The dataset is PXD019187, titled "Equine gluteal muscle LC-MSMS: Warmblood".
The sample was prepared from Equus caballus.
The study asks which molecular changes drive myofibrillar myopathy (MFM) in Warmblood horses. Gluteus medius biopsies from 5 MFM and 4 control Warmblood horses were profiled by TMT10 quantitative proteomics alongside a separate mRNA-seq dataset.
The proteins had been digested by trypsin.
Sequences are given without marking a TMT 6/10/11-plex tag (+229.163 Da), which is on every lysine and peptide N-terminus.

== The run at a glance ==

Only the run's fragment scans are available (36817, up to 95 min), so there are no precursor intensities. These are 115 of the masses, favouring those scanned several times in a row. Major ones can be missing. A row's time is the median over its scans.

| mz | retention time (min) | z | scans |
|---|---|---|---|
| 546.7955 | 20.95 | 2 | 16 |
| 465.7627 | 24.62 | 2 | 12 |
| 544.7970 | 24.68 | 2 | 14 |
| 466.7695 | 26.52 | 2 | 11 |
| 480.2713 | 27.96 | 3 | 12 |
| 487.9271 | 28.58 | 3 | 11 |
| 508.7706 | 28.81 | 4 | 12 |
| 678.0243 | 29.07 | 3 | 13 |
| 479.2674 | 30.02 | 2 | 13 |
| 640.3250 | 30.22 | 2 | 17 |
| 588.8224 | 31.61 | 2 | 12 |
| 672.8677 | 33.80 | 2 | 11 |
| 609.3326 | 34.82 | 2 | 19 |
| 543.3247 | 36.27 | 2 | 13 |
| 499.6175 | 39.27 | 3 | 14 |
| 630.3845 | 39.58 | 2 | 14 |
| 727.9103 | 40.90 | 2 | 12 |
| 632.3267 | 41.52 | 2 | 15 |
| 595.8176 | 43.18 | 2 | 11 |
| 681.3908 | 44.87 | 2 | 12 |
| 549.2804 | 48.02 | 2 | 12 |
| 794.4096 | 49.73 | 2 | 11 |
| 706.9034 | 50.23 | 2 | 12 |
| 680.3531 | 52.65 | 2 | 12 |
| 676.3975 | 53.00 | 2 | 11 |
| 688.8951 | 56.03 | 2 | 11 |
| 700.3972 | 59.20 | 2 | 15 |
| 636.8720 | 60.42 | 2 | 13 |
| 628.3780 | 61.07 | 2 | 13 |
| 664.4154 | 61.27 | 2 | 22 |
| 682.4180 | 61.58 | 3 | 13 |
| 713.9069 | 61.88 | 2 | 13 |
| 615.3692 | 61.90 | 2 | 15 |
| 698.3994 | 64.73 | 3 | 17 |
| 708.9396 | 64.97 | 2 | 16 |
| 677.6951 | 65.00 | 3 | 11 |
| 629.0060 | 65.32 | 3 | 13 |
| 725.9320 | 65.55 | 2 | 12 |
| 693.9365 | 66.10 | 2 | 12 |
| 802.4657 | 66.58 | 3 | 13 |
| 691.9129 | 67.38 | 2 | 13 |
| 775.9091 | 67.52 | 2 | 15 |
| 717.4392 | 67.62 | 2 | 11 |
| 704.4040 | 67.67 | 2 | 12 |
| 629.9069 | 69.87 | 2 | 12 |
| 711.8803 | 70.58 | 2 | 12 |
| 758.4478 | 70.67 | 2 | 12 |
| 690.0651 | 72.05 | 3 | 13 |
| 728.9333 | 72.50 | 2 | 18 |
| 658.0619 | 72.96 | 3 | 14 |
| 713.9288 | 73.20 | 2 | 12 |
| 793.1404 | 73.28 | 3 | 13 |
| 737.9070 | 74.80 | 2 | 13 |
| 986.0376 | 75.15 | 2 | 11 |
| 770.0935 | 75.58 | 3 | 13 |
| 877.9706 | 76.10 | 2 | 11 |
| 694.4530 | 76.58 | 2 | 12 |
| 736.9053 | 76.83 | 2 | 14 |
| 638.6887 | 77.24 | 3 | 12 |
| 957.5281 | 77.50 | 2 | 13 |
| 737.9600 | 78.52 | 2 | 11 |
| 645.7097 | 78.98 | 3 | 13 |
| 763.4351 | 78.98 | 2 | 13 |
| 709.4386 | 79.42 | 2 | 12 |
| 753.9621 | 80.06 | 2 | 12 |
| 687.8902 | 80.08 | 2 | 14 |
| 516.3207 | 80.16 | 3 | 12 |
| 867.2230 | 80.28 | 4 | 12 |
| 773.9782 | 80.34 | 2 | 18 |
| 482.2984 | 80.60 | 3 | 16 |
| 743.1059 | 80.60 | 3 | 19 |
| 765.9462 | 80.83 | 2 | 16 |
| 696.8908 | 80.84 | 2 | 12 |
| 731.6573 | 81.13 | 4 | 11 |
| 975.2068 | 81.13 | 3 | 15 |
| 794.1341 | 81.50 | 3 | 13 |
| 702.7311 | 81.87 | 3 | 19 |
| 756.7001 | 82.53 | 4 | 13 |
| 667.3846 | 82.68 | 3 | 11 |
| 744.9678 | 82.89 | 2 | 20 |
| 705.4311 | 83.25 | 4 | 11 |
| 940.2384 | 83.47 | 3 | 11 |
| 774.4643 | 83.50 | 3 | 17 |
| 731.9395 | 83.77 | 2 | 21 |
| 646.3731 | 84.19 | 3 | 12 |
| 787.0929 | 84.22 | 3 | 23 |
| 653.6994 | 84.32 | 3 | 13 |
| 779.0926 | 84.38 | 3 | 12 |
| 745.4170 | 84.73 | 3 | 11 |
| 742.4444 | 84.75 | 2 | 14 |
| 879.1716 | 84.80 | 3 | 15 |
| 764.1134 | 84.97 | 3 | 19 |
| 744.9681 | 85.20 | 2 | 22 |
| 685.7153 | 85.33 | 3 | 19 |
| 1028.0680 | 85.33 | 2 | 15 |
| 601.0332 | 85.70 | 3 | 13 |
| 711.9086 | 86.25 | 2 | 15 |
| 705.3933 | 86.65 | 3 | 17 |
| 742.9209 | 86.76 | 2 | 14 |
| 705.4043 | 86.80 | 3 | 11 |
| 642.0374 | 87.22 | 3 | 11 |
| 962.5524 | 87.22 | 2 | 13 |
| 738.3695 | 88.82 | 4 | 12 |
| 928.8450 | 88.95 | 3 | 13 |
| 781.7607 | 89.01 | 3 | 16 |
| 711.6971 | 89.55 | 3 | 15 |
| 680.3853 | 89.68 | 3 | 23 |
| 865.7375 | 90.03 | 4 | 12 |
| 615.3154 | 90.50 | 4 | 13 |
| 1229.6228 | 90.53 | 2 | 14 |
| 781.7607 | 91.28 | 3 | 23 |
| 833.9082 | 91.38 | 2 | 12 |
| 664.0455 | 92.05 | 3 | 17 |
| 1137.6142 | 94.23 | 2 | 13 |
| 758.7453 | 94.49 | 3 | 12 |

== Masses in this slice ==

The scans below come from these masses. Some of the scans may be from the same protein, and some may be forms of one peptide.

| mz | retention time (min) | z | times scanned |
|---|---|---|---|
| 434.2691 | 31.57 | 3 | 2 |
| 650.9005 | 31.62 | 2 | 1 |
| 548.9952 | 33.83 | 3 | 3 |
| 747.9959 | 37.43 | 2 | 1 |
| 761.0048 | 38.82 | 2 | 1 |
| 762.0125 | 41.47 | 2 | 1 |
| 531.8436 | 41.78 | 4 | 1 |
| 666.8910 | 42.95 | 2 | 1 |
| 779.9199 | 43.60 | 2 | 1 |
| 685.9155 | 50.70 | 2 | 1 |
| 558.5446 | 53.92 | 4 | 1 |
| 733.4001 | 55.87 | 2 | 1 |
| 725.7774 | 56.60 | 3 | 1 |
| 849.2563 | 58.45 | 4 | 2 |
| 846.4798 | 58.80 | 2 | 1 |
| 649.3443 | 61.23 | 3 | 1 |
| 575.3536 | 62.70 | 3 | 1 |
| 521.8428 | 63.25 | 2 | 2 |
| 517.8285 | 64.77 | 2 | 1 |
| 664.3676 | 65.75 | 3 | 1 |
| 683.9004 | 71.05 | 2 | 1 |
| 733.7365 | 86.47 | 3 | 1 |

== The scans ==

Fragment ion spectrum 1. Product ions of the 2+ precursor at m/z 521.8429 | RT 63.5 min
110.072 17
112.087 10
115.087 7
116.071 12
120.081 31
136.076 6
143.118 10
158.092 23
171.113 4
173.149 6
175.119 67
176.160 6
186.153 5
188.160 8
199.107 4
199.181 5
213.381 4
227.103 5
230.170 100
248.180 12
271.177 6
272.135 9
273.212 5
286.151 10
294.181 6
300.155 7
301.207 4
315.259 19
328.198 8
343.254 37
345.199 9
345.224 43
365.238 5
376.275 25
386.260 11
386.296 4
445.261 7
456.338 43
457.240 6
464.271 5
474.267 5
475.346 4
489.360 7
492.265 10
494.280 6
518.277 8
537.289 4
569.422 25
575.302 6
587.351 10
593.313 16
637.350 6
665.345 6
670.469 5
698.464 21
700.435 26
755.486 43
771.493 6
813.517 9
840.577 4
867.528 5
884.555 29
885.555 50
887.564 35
Assignment: LIIEGIR
Chance of being right: 0.99
Next best: none in contention
Peak annotations:
175.119: y_1
345.224: y_3
474.267: y_4
587.351: y_5
294.181: y_5^2
700.435: y_6
343.254: b_1
456.338: b_2
569.422: b_3
698.464: b_4
755.486: b_5
158.092: y_1-NH3
271.177: y_2-NH3
328.198: y_3-NH3
457.240: y_4-NH3
315.259: a_1
670.469: a_4
143.118: internal-GI-CO
171.113: internal-GI
300.155: internal-IEG
112.087: imm R-NH3
230.170: intact tag

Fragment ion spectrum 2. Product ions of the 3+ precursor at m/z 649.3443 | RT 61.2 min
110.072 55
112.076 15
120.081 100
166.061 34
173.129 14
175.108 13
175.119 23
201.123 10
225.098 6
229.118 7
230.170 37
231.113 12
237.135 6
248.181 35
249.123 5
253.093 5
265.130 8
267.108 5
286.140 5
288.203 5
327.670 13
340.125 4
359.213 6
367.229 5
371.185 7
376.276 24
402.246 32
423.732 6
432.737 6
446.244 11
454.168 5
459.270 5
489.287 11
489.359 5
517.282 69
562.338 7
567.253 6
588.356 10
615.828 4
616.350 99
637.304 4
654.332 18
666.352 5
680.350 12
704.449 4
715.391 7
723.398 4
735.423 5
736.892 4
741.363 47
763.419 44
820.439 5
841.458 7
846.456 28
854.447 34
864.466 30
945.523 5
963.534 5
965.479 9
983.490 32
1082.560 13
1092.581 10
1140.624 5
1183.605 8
Assignment: ESAVFTVELSHDNIR
Chance of being right: 0.99
Next best: none in contention
Peak annotations:
175.119: y_1
288.203: y_2
402.246: y_3
654.332: y_5
327.670: y_5^2
741.363: y_6
371.185: y_6^2
854.447: y_7
983.490: y_8
1082.560: y_9
1183.605: y_10
359.213: b_1
446.244: b_2
517.282: b_3
616.350: b_4
763.419: b_5
864.466: b_6
963.534: b_7
1092.581: b_8
637.304: y_5-NH3
965.479: y_8-H2O
846.456: b_6-H2O
945.523: b_7-H2O
489.287: a_3
588.356: a_4
735.423: a_5
173.129: internal-TV-CO
201.123: internal-TV
225.098: internal-SH
229.118: internal-VE
231.113: internal-FT-H2O
249.123: internal-FT
253.093: internal-HD
340.125: internal-SHD
454.168: internal-SHDN
110.072: imm H
120.081: imm F
230.170: intact tag

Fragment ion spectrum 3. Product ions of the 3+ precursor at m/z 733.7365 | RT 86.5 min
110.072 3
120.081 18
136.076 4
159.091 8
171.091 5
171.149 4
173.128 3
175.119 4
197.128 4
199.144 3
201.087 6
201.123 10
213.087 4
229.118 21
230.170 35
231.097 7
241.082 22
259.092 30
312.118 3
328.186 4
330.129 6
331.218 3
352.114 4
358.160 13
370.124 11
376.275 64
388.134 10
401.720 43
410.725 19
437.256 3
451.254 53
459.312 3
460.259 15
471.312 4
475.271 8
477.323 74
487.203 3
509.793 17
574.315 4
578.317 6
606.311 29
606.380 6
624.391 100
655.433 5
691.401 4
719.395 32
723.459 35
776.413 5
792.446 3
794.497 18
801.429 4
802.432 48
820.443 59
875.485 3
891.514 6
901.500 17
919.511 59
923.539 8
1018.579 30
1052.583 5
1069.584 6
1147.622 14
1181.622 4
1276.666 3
Assignment: TSGMLTVVEEEAVFTK
Chance of being right: 0.99
Next best: none in contention
Peak annotations:
376.275: y_1
477.323: y_2
624.391: y_3
723.459: y_4
794.497: y_5
923.539: y_6
1052.583: y_7
1181.622: y_8
331.218: b_1
475.271: b_3
606.311: b_4
719.395: b_5
820.443: b_6
919.511: b_7
1018.579: b_8
1147.622: b_9
1276.666: b_10
459.312: y_2-H2O
606.380: y_3-H2O
802.432: b_6-H2O
901.500: b_7-H2O
578.317: a_4
691.401: a_5
792.446: a_6
891.514: a_7
171.149: internal-VV-CO
173.128: internal-TV-CO
199.144: internal-VV
201.087: internal-EA
201.123: internal-TV
229.118: internal-VE
231.097: internal-EE-CO
241.082: internal-EE-H2O
259.092: internal-EE
312.118: internal-EEA-H2O
328.186: internal-VVE
330.129: internal-EEA
358.160: internal-VEE
370.124: internal-EEE-H2O
388.134: internal-EEE
487.203: internal-VEEE
120.081: imm F
230.170: intact tag

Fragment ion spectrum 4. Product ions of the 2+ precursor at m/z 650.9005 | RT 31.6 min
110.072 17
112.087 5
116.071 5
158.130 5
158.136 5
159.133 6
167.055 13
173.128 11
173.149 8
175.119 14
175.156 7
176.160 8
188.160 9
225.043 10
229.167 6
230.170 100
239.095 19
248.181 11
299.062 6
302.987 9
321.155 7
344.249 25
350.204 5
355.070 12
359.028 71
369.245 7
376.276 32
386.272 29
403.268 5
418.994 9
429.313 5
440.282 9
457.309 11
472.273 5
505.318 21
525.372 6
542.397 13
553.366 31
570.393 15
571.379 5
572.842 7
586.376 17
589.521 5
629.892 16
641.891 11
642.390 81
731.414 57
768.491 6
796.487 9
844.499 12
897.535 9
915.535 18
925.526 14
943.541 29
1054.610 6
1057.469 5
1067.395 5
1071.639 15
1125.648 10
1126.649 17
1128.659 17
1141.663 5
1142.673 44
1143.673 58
Assignment: RAIPEEK
Chance of being right: 0.99
Next best: none in contention
Peak annotations:
376.276: y_1
505.318: y_2
731.414: y_4
844.499: y_5
915.535: y_6
386.272: b_1
457.309: b_2
570.393: b_3
796.487: b_5
925.526: b_6
440.282: b_2-NH3
553.366: b_3-NH3
429.313: a_2
542.397: a_3
768.491: a_5
897.535: a_6
642.390: p-NH3^2
112.087: imm R-NH3
230.170: intact tag

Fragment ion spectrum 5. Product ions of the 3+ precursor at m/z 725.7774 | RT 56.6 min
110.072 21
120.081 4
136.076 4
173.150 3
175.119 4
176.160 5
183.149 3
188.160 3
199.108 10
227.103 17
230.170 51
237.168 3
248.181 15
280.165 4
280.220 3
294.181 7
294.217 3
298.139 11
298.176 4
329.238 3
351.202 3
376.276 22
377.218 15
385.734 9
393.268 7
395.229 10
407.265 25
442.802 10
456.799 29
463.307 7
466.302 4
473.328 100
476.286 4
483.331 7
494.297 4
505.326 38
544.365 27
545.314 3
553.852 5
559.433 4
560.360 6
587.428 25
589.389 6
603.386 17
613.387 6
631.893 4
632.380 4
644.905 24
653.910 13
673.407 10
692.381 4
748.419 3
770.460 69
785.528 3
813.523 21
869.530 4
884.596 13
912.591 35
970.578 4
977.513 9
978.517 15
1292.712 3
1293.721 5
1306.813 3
Assignment: KPEVPPVTVPEAPK
Chance of being right: 0.99
Next best: none in contention
Peak annotations:
376.276: y_1
473.328: y_2
237.168: y_2^2
544.365: y_3
673.407: y_4
770.460: y_5
385.734: y_5^2
869.530: y_6
970.578: y_7
632.380: y_10^2
587.428: b_1
294.217: b_1^2
813.523: b_3
407.265: b_3^2
912.591: b_4
456.799: b_4^2
505.326: b_5^2
553.852: b_6^2
603.386: b_7^2
1306.813: b_8
653.910: b_8^2
377.218: y_5-NH3^2
644.905: b_8-H2O^2
559.433: a_1
785.528: a_3
884.596: a_4
199.108: internal-PE-CO
227.103: internal-PE
280.165: internal-PVT-H2O
294.181: internal-VPP
298.139: internal-PEA
298.176: internal-PVT
395.229: internal-PPVT
494.297: internal-PPVTV
230.170: intact tag

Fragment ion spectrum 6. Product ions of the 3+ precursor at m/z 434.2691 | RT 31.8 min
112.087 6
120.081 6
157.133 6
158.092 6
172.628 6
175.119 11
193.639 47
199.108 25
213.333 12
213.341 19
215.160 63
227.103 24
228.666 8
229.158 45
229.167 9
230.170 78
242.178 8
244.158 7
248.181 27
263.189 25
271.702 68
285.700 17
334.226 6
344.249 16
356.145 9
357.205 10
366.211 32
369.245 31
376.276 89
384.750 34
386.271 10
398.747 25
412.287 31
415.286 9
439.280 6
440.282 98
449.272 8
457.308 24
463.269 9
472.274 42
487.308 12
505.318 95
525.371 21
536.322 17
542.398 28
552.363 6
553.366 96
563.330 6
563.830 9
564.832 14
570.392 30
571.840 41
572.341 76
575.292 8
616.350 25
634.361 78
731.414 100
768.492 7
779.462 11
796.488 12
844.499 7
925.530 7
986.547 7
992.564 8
The same neutral mass as scan 4, at another charge and at about the same time. Recurring here: that scan's b_2, b_3, b_5, b_6, y_1, y_2, y_4 and y_5.
Assignment: RAIPEEK
Chance of being right: 0.99
Next best: none in contention
Peak annotations:
376.276: y_1
505.318: y_2
634.361: y_3
731.414: y_4
366.211: y_4^2
844.499: y_5
386.271: b_1
193.639: b_1^2
457.308: b_2
229.158: b_2^2
570.392: b_3
285.700: b_3^2
334.226: b_4^2
796.488: b_5
398.747: b_5^2
925.530: b_6
463.269: b_6^2
487.308: y_2-H2O
244.158: y_2-H2O^2
616.350: y_3-H2O
357.205: y_4-H2O^2
440.282: b_2-NH3
553.366: b_3-NH3
779.462: b_5-NH3
542.398: a_3
768.492: a_5
199.108: internal-PE-CO
227.103: internal-PE
356.145: internal-PEE
112.087: imm R-NH3
230.170: intact tag

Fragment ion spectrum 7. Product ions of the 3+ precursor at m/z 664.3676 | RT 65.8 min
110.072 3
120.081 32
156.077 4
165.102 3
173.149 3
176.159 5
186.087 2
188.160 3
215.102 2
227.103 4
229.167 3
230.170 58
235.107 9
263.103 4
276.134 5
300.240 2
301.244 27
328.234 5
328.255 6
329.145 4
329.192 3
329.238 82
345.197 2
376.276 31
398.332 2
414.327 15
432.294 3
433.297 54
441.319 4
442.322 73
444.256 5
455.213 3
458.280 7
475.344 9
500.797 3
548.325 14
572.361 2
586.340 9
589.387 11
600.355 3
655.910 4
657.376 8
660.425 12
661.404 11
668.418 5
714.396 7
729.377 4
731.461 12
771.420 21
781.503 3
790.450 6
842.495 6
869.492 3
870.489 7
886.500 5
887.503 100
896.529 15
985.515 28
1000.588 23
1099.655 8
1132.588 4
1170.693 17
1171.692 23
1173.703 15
Assignment: LDQAGGVDFQAANVK
Chance of being right: 0.99
Next best: none in contention
Peak annotations:
376.276: y_1
475.344: y_2
589.387: y_3
660.425: y_4
731.461: y_5
458.280: b_2
586.340: b_3
657.376: b_4
714.396: b_5
771.420: b_6
870.489: b_7
985.515: b_8
1132.588: b_9
572.361: y_3-NH3
842.495: y_6-NH3
186.087: internal-AGG
329.145: internal-GGVD
120.081: imm F
230.170: intact tag

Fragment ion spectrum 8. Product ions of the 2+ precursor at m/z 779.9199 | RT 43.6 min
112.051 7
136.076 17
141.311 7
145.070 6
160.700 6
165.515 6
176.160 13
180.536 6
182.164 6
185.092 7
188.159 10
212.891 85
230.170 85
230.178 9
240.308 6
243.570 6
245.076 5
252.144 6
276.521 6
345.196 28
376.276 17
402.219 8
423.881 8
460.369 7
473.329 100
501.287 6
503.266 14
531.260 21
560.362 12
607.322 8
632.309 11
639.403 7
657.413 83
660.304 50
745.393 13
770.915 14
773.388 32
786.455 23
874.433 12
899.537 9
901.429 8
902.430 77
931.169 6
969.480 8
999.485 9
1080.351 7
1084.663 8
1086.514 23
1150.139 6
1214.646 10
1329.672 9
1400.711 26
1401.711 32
Assignment: DGEEIEPSPK
Chance of being right: 0.99
Next best: none in contention
Peak annotations:
376.276: y_1
473.329: y_2
560.362: y_3
657.413: y_4
786.455: y_5
899.537: y_6
1214.646: y_9
345.196: b_1
402.219: b_2
531.260: b_3
660.304: b_4
773.388: b_5
902.430: b_6
999.485: b_7
1086.514: b_8
639.403: y_4-H2O
503.266: a_3
632.309: a_4
745.393: a_5
874.433: a_6
770.915: p-H2O^2
185.092: internal-PS
230.170: intact tag

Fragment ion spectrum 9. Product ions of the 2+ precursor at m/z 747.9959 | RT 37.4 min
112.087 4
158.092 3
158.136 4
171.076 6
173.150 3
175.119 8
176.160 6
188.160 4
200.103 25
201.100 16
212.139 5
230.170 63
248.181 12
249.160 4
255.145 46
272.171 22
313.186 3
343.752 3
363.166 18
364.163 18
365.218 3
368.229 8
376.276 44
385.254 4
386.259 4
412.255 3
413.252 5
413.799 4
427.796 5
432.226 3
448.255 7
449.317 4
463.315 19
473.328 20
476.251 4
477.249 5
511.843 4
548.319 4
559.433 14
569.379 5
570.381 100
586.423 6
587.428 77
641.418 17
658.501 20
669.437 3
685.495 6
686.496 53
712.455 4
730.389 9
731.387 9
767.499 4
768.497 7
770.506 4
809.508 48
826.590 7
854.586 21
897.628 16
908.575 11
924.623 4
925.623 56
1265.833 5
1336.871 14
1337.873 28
Assignment: KVPAAPPK
Chance of being right: 0.99
Next best: none in contention
Peak annotations:
376.276: y_1
473.328: y_2
570.381: y_3
641.418: y_4
712.455: y_5
809.508: y_6
908.575: y_7
587.428: b_1
686.496: b_2
854.586: b_4
427.796: b_4^2
925.623: b_5
463.315: b_5^2
511.843: b_6^2
559.433: a_1
658.501: a_2
826.590: a_4
897.628: a_5
230.170: intact tag

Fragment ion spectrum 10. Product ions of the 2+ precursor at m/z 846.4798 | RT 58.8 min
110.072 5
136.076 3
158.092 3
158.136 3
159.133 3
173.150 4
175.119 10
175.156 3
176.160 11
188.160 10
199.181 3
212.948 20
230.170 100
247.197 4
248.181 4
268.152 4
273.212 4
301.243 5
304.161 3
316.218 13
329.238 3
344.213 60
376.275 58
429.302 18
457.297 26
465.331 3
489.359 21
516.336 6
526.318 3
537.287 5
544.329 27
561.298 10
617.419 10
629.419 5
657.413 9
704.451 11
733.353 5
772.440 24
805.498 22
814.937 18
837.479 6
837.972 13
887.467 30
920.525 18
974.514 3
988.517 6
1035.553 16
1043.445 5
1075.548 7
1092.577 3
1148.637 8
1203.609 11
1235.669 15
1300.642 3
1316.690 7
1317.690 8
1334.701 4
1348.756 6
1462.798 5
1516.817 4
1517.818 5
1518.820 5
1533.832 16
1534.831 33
Assignment: NLSIDDTSQIK
Chance of being right: 0.99
Next best: none in contention
Peak annotations:
376.275: y_1
489.359: y_2
617.419: y_3
704.451: y_4
805.498: y_5
920.525: y_6
1035.553: y_7
1148.637: y_8
1235.669: y_9
1348.756: y_10
344.213: b_1
457.297: b_2
544.329: b_3
657.413: b_4
772.440: b_5
887.467: b_6
988.517: b_7
1075.548: b_8
1203.609: b_9
1316.690: b_10
526.318: b_3-H2O
316.218: a_1
429.302: a_2
516.336: a_3
629.419: a_4
837.479: p-H2O^2
837.972: p-NH3^2
230.170: intact tag
1317.690: b_10 M+1

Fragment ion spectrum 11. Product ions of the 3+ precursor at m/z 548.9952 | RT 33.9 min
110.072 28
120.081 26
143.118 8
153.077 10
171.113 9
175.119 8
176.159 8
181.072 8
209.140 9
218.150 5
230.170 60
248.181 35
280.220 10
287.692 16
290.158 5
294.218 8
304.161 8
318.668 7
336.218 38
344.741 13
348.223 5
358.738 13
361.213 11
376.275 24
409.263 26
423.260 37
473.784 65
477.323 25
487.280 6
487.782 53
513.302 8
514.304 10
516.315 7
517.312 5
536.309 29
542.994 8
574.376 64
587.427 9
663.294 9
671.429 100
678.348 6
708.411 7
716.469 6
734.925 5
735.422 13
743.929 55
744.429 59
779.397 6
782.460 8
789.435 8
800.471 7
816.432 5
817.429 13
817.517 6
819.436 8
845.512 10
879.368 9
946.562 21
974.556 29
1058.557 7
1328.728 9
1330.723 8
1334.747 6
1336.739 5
Assignment: KEEEPPTK
Chance of being right: 0.99
Next best: none in contention
Peak annotations:
376.275: y_1
477.323: y_2
574.376: y_3
287.692: y_3^2
671.429: y_4
336.218: y_4^2
800.471: y_5
1058.557: y_7
587.427: b_1
294.218: b_1^2
716.469: b_2
358.738: b_2^2
845.512: b_3
423.260: b_3^2
974.556: b_4
487.782: b_4^2
536.309: b_5^2
782.460: y_5-H2O
817.517: a_3
946.562: a_4
542.994: p-H2O^3
230.170: intact tag

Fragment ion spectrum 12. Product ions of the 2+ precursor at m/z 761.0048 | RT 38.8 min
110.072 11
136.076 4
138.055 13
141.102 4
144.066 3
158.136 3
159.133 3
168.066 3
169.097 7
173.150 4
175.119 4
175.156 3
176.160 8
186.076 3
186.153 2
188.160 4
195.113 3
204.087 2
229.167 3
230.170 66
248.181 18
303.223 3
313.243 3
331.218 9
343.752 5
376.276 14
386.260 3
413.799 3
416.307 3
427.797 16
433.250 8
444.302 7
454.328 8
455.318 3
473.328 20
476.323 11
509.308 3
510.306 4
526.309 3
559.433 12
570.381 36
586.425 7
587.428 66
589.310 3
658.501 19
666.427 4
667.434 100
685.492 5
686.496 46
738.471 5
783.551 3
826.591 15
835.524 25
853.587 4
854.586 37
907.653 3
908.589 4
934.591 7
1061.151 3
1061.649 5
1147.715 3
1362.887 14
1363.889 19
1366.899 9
Assignment: KVPAPPPK
Chance of being right: 0.99
Next best: none in contention
Peak annotations:
376.276: y_1
473.328: y_2
570.381: y_3
667.434: y_4
738.471: y_5
835.524: y_6
934.591: y_7
587.428: b_1
686.496: b_2
783.551: b_3
854.586: b_4
427.797: b_4^2
476.323: b_5^2
455.318: y_2-H2O
559.433: a_1
658.501: a_2
826.591: a_4
141.102: internal-PA-CO
169.097: internal-PA
195.113: internal-PP
230.170: intact tag

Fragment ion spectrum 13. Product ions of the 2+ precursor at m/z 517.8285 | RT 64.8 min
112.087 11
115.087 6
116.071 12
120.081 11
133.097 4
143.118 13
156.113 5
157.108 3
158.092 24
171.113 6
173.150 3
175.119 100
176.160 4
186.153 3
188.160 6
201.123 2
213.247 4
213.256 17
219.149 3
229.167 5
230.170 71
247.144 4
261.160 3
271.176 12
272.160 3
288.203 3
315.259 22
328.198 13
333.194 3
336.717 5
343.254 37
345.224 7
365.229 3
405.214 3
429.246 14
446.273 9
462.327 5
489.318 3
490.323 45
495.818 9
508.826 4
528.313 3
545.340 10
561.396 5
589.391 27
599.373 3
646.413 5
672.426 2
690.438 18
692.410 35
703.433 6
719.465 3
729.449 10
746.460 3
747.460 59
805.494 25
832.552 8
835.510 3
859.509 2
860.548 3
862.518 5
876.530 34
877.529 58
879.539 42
Assignment: LFVTGIR
Chance of being right: 0.99
Next best: none in contention
Peak annotations:
175.119: y_1
288.203: y_2
345.224: y_3
446.273: y_4
545.340: y_5
692.410: y_6
343.254: b_1
490.323: b_2
589.391: b_3
690.438: b_4
747.460: b_5
860.548: b_6
157.108: y_1-H2O
158.092: y_1-NH3
271.176: y_2-NH3
328.198: y_3-NH3
429.246: y_4-NH3
528.313: y_5-NH3
672.426: b_4-H2O
729.449: b_5-H2O
315.259: a_1
462.327: a_2
561.396: a_3
719.465: a_5
832.552: a_6
508.826: p-H2O^2
143.118: internal-GI-CO
171.113: internal-GI
201.123: internal-VT
219.149: internal-FV-CO
247.144: internal-FV
272.160: internal-TGI
405.214: internal-FVTG
112.087: imm R-NH3
120.081: imm F
230.170: intact tag

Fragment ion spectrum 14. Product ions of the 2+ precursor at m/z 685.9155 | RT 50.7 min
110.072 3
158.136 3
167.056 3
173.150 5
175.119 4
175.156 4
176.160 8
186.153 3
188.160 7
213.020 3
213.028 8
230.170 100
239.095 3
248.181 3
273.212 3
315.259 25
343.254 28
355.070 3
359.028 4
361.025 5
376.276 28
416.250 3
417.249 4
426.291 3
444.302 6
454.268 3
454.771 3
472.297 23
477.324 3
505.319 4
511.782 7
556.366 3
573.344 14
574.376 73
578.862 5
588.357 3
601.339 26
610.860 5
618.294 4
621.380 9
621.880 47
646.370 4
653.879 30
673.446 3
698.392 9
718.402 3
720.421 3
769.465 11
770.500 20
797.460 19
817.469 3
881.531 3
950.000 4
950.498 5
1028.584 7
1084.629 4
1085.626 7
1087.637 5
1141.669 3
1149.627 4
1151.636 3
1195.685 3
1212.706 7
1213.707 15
Assignment: IEEPVPTK
Chance of being right: 0.99
Next best: none in contention
Peak annotations:
376.276: y_1
477.324: y_2
574.376: y_3
673.446: y_4
770.500: y_5
1028.584: y_7
343.254: b_1
472.297: b_2
601.339: b_3
698.392: b_4
797.460: b_5
556.366: y_3-H2O
881.531: y_6-H2O
315.259: a_1
444.302: a_2
573.344: a_3
769.465: a_5
230.170: intact tag

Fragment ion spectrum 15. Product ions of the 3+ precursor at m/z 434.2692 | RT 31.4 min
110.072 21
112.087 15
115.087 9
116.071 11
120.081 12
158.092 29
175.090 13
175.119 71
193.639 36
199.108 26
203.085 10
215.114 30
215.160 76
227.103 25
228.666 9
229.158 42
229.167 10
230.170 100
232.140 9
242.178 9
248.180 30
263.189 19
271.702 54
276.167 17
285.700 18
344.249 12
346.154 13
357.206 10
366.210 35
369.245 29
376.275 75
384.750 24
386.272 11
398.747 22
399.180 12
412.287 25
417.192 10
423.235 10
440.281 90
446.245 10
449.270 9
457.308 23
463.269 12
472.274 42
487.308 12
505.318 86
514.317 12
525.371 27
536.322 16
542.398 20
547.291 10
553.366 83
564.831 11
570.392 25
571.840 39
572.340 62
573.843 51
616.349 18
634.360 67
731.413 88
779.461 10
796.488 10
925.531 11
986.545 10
Same precursor as scan 6 and at about the same time. Recurring here: that scan's b_5^2, b_6, b_6^2, y_1, y_2, y_3, y_4 and y_4^2.
Assignment: RAIPEEK
Chance of being right: 0.99
Next best: none in contention
Peak annotations:
376.275: y_1
505.318: y_2
634.360: y_3
731.413: y_4
366.210: y_4^2
386.272: b_1
193.639: b_1^2
457.308: b_2
229.158: b_2^2
570.392: b_3
285.700: b_3^2
796.488: b_5
398.747: b_5^2
925.531: b_6
463.269: b_6^2
487.308: y_2-H2O
616.349: y_3-H2O
357.206: y_4-H2O^2
449.270: y_6-H2O^2
440.281: b_2-NH3
553.366: b_3-NH3
779.461: b_5-NH3
542.398: a_3
199.108: internal-PE-CO
227.103: internal-PE
112.087: imm R-NH3
230.170: intact tag

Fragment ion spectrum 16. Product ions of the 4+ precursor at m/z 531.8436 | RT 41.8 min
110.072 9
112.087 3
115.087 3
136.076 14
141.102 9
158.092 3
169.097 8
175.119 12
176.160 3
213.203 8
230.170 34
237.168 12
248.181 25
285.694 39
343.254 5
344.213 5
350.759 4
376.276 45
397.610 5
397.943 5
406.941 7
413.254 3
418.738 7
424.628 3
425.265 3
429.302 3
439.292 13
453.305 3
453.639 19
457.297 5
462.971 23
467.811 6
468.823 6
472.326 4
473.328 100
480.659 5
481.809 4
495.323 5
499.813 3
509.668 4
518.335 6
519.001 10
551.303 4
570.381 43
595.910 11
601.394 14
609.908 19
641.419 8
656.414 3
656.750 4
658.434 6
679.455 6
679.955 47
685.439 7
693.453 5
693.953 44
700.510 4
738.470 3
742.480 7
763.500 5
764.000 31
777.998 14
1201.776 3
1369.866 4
Assignment: LKPRPPAPAPAPPK
Chance of being right: 0.99
Next best: none in contention
Peak annotations:
376.276: y_1
473.328: y_2
237.168: y_2^2
570.381: y_3
285.694: y_3^2
641.419: y_4
738.470: y_5
343.254: b_1
700.510: b_2
350.759: b_2^2
609.908: b_7^2
406.941: b_7^3
658.434: b_8^2
439.292: b_8^3
693.953: b_9^2
462.971: b_9^3
742.480: b_10^2
495.323: b_10^3
777.998: b_11^2
519.001: b_11^3
468.823: b_4-NH3^2
1201.776: b_7-NH3
601.394: b_7-NH3^2
1369.866: b_9-NH3
685.439: b_9-NH3^2
141.102: internal-PA-CO
169.097: internal-PA
112.087: imm R-NH3
230.170: intact tag

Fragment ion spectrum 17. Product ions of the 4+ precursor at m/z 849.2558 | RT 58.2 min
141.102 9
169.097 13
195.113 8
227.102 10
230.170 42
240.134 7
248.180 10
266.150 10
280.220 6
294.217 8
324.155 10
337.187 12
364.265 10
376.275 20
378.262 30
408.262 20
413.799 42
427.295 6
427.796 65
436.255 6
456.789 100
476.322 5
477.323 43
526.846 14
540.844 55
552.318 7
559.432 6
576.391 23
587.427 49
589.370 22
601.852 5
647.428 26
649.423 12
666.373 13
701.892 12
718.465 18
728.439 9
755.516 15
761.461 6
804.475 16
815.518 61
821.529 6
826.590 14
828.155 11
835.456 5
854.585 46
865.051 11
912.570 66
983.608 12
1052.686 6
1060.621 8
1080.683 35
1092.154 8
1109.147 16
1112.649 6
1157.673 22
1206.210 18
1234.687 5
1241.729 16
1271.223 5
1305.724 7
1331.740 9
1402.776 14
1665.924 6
Assignment: KPAVPEPPPKPVEEVEAPPAAVTK
Chance of being right: 0.99
Next best: none in contention
Peak annotations:
376.275: y_1
477.323: y_2
576.391: y_3
647.428: y_4
718.465: y_5
815.518: y_6
408.262: y_6^2
912.570: y_7
456.789: y_7^2
983.608: y_8
1112.649: y_9
1665.924: y_14
1060.621: y_16^2
1109.147: y_17^2
1157.673: y_18^2
587.427: b_1
294.217: b_1^2
755.516: b_3
378.262: b_3^2
854.585: b_4
427.796: b_4^2
476.322: b_5^2
1080.683: b_6
540.844: b_6^2
589.370: b_7^2
865.051: b_10^2
1092.154: b_14^2
728.439: b_14^3
761.461: b_15^3
1206.210: b_16^2
804.475: b_16^3
1241.729: b_17^2
828.155: b_17^3
559.432: a_1
826.590: a_4
1052.686: a_6
141.102: internal-PA-CO
169.097: internal-PA
195.113: internal-PP
227.102: internal-PE
240.134: internal-PAA
266.150: internal-APP
324.155: internal-PEP
337.187: internal-APPA
436.255: internal-PPAAV
649.423: internal-PPPK
230.170: intact tag

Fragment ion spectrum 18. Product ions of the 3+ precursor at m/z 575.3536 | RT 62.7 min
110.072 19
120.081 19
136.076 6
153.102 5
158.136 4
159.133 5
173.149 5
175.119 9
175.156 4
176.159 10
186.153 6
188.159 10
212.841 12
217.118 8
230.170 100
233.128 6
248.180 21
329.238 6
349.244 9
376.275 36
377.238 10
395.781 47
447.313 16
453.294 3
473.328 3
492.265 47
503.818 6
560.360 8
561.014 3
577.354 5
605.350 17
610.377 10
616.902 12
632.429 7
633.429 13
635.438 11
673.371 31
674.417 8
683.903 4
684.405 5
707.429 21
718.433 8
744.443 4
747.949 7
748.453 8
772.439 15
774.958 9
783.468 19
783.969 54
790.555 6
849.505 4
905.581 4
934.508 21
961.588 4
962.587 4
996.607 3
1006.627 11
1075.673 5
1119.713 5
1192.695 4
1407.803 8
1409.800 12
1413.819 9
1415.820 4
Assignment: FDIITDGKK
Chance of being right: 0.99
Next best: none in contention
Peak annotations:
376.275: y_1
790.555: y_3
395.781: y_3^2
905.581: y_4
453.294: y_4^2
1006.627: y_5
503.818: y_5^2
1119.713: y_6
560.360: y_6^2
616.902: y_7^2
674.417: y_8^2
377.238: b_1
492.265: b_2
605.350: b_3
718.433: b_4
934.508: b_6
349.244: a_1
577.354: a_3
120.081: imm F
230.170: intact tag

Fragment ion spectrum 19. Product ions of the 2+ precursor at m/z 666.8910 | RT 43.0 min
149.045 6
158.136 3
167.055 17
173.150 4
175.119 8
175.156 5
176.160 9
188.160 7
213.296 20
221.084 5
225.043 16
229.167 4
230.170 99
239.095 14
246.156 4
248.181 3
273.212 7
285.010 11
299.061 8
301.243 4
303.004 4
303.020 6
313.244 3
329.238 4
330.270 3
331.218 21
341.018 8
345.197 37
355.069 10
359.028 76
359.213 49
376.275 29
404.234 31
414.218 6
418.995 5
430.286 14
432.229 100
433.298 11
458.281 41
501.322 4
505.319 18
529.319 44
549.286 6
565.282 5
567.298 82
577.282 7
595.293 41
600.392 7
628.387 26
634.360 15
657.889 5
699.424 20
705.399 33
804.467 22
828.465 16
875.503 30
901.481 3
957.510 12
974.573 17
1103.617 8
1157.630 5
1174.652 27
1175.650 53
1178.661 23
Assignment: EVAVAEEK
Chance of being right: 0.99
Next best: none in contention
Peak annotations:
376.275: y_1
505.319: y_2
634.360: y_3
705.399: y_4
804.467: y_5
875.503: y_6
974.573: y_7
359.213: b_1
458.281: b_2
529.319: b_3
628.387: b_4
699.424: b_5
828.465: b_6
957.510: b_7
331.218: a_1
430.286: a_2
501.322: a_3
600.392: a_4
657.889: p-H2O^2
230.170: intact tag

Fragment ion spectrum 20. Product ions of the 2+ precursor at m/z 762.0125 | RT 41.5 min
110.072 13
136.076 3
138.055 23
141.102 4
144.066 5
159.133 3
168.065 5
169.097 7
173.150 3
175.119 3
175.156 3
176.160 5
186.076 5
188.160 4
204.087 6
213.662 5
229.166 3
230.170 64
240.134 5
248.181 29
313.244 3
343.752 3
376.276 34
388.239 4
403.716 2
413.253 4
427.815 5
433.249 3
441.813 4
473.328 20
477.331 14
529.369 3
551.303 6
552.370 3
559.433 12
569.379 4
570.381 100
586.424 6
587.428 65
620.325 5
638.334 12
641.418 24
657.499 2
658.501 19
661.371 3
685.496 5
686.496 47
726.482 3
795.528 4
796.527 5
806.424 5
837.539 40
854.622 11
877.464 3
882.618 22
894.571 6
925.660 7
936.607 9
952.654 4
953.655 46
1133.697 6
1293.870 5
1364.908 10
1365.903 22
Assignment: KVPVAPPK
Chance of being right: 0.99
Next best: none in contention
Peak annotations:
376.276: y_1
473.328: y_2
570.381: y_3
641.418: y_4
837.539: y_6
936.607: y_7
587.428: b_1
686.496: b_2
882.618: b_4
441.813: b_4^2
953.655: b_5
477.331: b_5^2
552.370: y_3-H2O
559.433: a_1
658.501: a_2
854.622: a_4
925.660: a_5
141.102: internal-AP-CO
169.097: internal-AP
230.170: intact tag

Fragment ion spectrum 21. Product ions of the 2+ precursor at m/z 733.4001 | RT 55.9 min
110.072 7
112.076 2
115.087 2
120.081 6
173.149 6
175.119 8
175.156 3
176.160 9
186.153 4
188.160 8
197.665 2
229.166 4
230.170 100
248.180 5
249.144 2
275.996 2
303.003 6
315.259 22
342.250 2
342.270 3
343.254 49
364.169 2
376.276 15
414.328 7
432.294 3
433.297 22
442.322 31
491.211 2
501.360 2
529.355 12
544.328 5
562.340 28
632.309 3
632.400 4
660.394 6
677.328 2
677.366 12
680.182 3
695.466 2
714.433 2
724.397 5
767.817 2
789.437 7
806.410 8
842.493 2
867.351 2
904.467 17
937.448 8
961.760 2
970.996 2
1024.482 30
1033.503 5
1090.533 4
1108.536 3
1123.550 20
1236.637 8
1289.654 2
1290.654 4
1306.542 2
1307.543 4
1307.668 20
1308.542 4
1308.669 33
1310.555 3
Assignment: LVSMEDEGK
Chance of being right: 0.99
Next best: none in contention
Peak annotations:
376.276: y_1
433.297: y_2
562.340: y_3
677.366: y_4
806.410: y_5
937.448: y_6
1024.482: y_7
1123.550: y_8
343.254: b_1
442.322: b_2
529.355: b_3
660.394: b_4
789.437: b_5
904.467: b_6
1033.503: b_7
1090.533: b_8
544.328: y_3-H2O
315.259: a_1
414.328: a_2
501.360: a_3
632.400: a_4
724.397: p-H2O^2
230.170: intact tag

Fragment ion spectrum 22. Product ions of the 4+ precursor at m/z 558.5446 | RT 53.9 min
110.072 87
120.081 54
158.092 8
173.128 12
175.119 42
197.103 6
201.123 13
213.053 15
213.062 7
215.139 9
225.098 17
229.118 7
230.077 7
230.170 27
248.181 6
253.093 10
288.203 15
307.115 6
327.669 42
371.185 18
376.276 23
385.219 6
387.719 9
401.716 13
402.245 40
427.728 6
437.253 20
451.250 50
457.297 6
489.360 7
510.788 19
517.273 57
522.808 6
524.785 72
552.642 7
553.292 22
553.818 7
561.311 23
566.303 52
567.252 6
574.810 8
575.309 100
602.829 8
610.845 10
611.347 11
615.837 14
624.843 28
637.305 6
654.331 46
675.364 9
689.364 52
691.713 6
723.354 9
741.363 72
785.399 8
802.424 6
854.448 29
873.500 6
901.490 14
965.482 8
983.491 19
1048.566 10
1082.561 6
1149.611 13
Relative to scan 2, the neutral mass is about 285.14 Da heavier. Recurring here: scan 2's y_3, y_5, y_5^2, y_6, y_6^2, y_7, y_8 and y_9. Shifted by that mass: scan 2's b_3 to 802.424 (b_5 here), b_4 to 901.490 (b_6 here), b_5 to 1048.566 (b_7 here), b_6 to 1149.611 (b_8 here).
Assignment: ERESAVFTVELSHDNIR
Chance of being right: 0.99
Next best: none in contention
Peak annotations:
175.119: y_1
288.203: y_2
402.245: y_3
517.273: y_4
654.331: y_5
327.669: y_5^2
741.363: y_6
371.185: y_6^2
854.448: y_7
427.728: y_7^2
983.491: y_8
1082.561: y_9
802.424: b_5
401.716: b_5^2
901.490: b_6
451.250: b_6^2
1048.566: b_7
524.785: b_7^2
1149.611: b_8
575.309: b_8^2
624.843: b_9^2
689.364: b_10^2
158.092: y_1-NH3
385.219: y_3-NH3
637.305: y_5-NH3
723.354: y_6-H2O
965.482: y_8-H2O
785.399: b_5-NH3
566.303: b_8-H2O^2
615.837: b_9-H2O^2
873.500: a_6
173.128: internal-TV-CO
197.103: internal-SH-CO
201.123: internal-TV
225.098: internal-SH
229.118: internal-VE
230.077: internal-DN
253.093: internal-HD
110.072: imm H
120.081: imm F
230.170: intact tag

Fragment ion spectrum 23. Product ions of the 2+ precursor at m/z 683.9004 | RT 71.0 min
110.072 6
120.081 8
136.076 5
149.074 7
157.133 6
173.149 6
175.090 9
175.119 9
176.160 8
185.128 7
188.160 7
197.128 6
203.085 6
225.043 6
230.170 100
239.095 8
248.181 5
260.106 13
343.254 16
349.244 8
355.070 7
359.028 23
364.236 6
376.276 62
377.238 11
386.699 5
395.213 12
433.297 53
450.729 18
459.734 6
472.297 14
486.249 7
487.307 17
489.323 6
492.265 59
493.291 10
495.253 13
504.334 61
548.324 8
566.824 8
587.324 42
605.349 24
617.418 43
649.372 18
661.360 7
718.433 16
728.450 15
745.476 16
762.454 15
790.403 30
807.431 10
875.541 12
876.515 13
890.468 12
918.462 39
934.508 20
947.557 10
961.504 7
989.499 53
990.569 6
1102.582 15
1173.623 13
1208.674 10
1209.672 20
Against scan 18, this peptide measures about 357.25 Da lighter. Shared peaks include scan 18's b_1, b_2, b_3, b_4, b_6 and y_1. Moved by the same mass: that scan's y_3 to 433.297 (y_2 here), y_4 to 548.324 (y_3 here), y_5 to 649.372 (y_4 here), y_6 to 762.454 (y_5 here).
Assignment: FDIITDGK
Chance of being right: 0.99
Next best: none in contention
Peak annotations:
376.276: y_1
433.297: y_2
548.324: y_3
649.372: y_4
762.454: y_5
875.541: y_6
990.569: y_7
377.238: b_1
492.265: b_2
605.349: b_3
718.433: b_4
934.508: b_6
349.244: a_1
120.081: imm F
230.170: intact tag

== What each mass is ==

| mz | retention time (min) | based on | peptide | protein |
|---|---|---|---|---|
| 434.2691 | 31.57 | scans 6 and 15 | RAIPEEK | TTN |
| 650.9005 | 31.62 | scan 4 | RAIPEEK | TTN |
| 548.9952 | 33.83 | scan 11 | KEEEPPTK | TTN |
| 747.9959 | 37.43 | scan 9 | KVPAAPPK | TTN |
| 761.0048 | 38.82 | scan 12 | KVPAPPPK | TTN |
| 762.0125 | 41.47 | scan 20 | KVPVAPPK | TTN |
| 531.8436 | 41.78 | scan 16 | LKPRPPAPAPAPPK | TTN |
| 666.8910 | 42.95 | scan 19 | EVAVAEEK | TTN |
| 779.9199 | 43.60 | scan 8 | DGEEIEPSPK | TTN |
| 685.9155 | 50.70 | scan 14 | IEEPVPTK | TTN |
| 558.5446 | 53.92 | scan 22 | ERESAVFTVELSHDNIR | TTN |
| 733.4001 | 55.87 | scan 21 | LVSMEDEGK | TTN |
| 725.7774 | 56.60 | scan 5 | KPEVPPVTVPEAPK | TTN |
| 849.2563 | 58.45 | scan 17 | KPAVPEPPPKPVEEVEAPPAAVTK | TTN |
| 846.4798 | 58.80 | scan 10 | NLSIDDTSQIK | TTN |
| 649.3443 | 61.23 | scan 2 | ESAVFTVELSHDNIR | TTN |
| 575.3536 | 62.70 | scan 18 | FDIITDGKK | TTN |
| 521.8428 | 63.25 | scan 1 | LIIEGIR | TTN |
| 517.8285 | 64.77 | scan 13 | LFVTGIR | TTN |
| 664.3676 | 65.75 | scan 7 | LDQAGGVDFQAANVK | TTN |
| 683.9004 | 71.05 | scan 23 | FDIITDGK | TTN |
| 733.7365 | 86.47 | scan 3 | TSGMLTVVEEEAVFTK | TTN |

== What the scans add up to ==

- Scans 1, 2, 3, 4, 5, 6, 7, 8, 9, 10, 11, 12, 13, 14, 15, 16, 17, 18, 19, 20, 21, 22 and 23: 21 peptides of Titin (TTN, A0A5F5PKC5). These scans cover residues 9475-9482, 9489-9495, 9503-9510, 9538-9545, 10690-10703, 10820-10827, 10848-10855, 10905-10912, 11766-11779, 11863-11886, 12420-12428, 12457-12463, 12587-12596, 12812-12818, 12832-12848, 12863-12871, 12879-12889, 13060-13074 and 13342-13357 of its 34359 residues.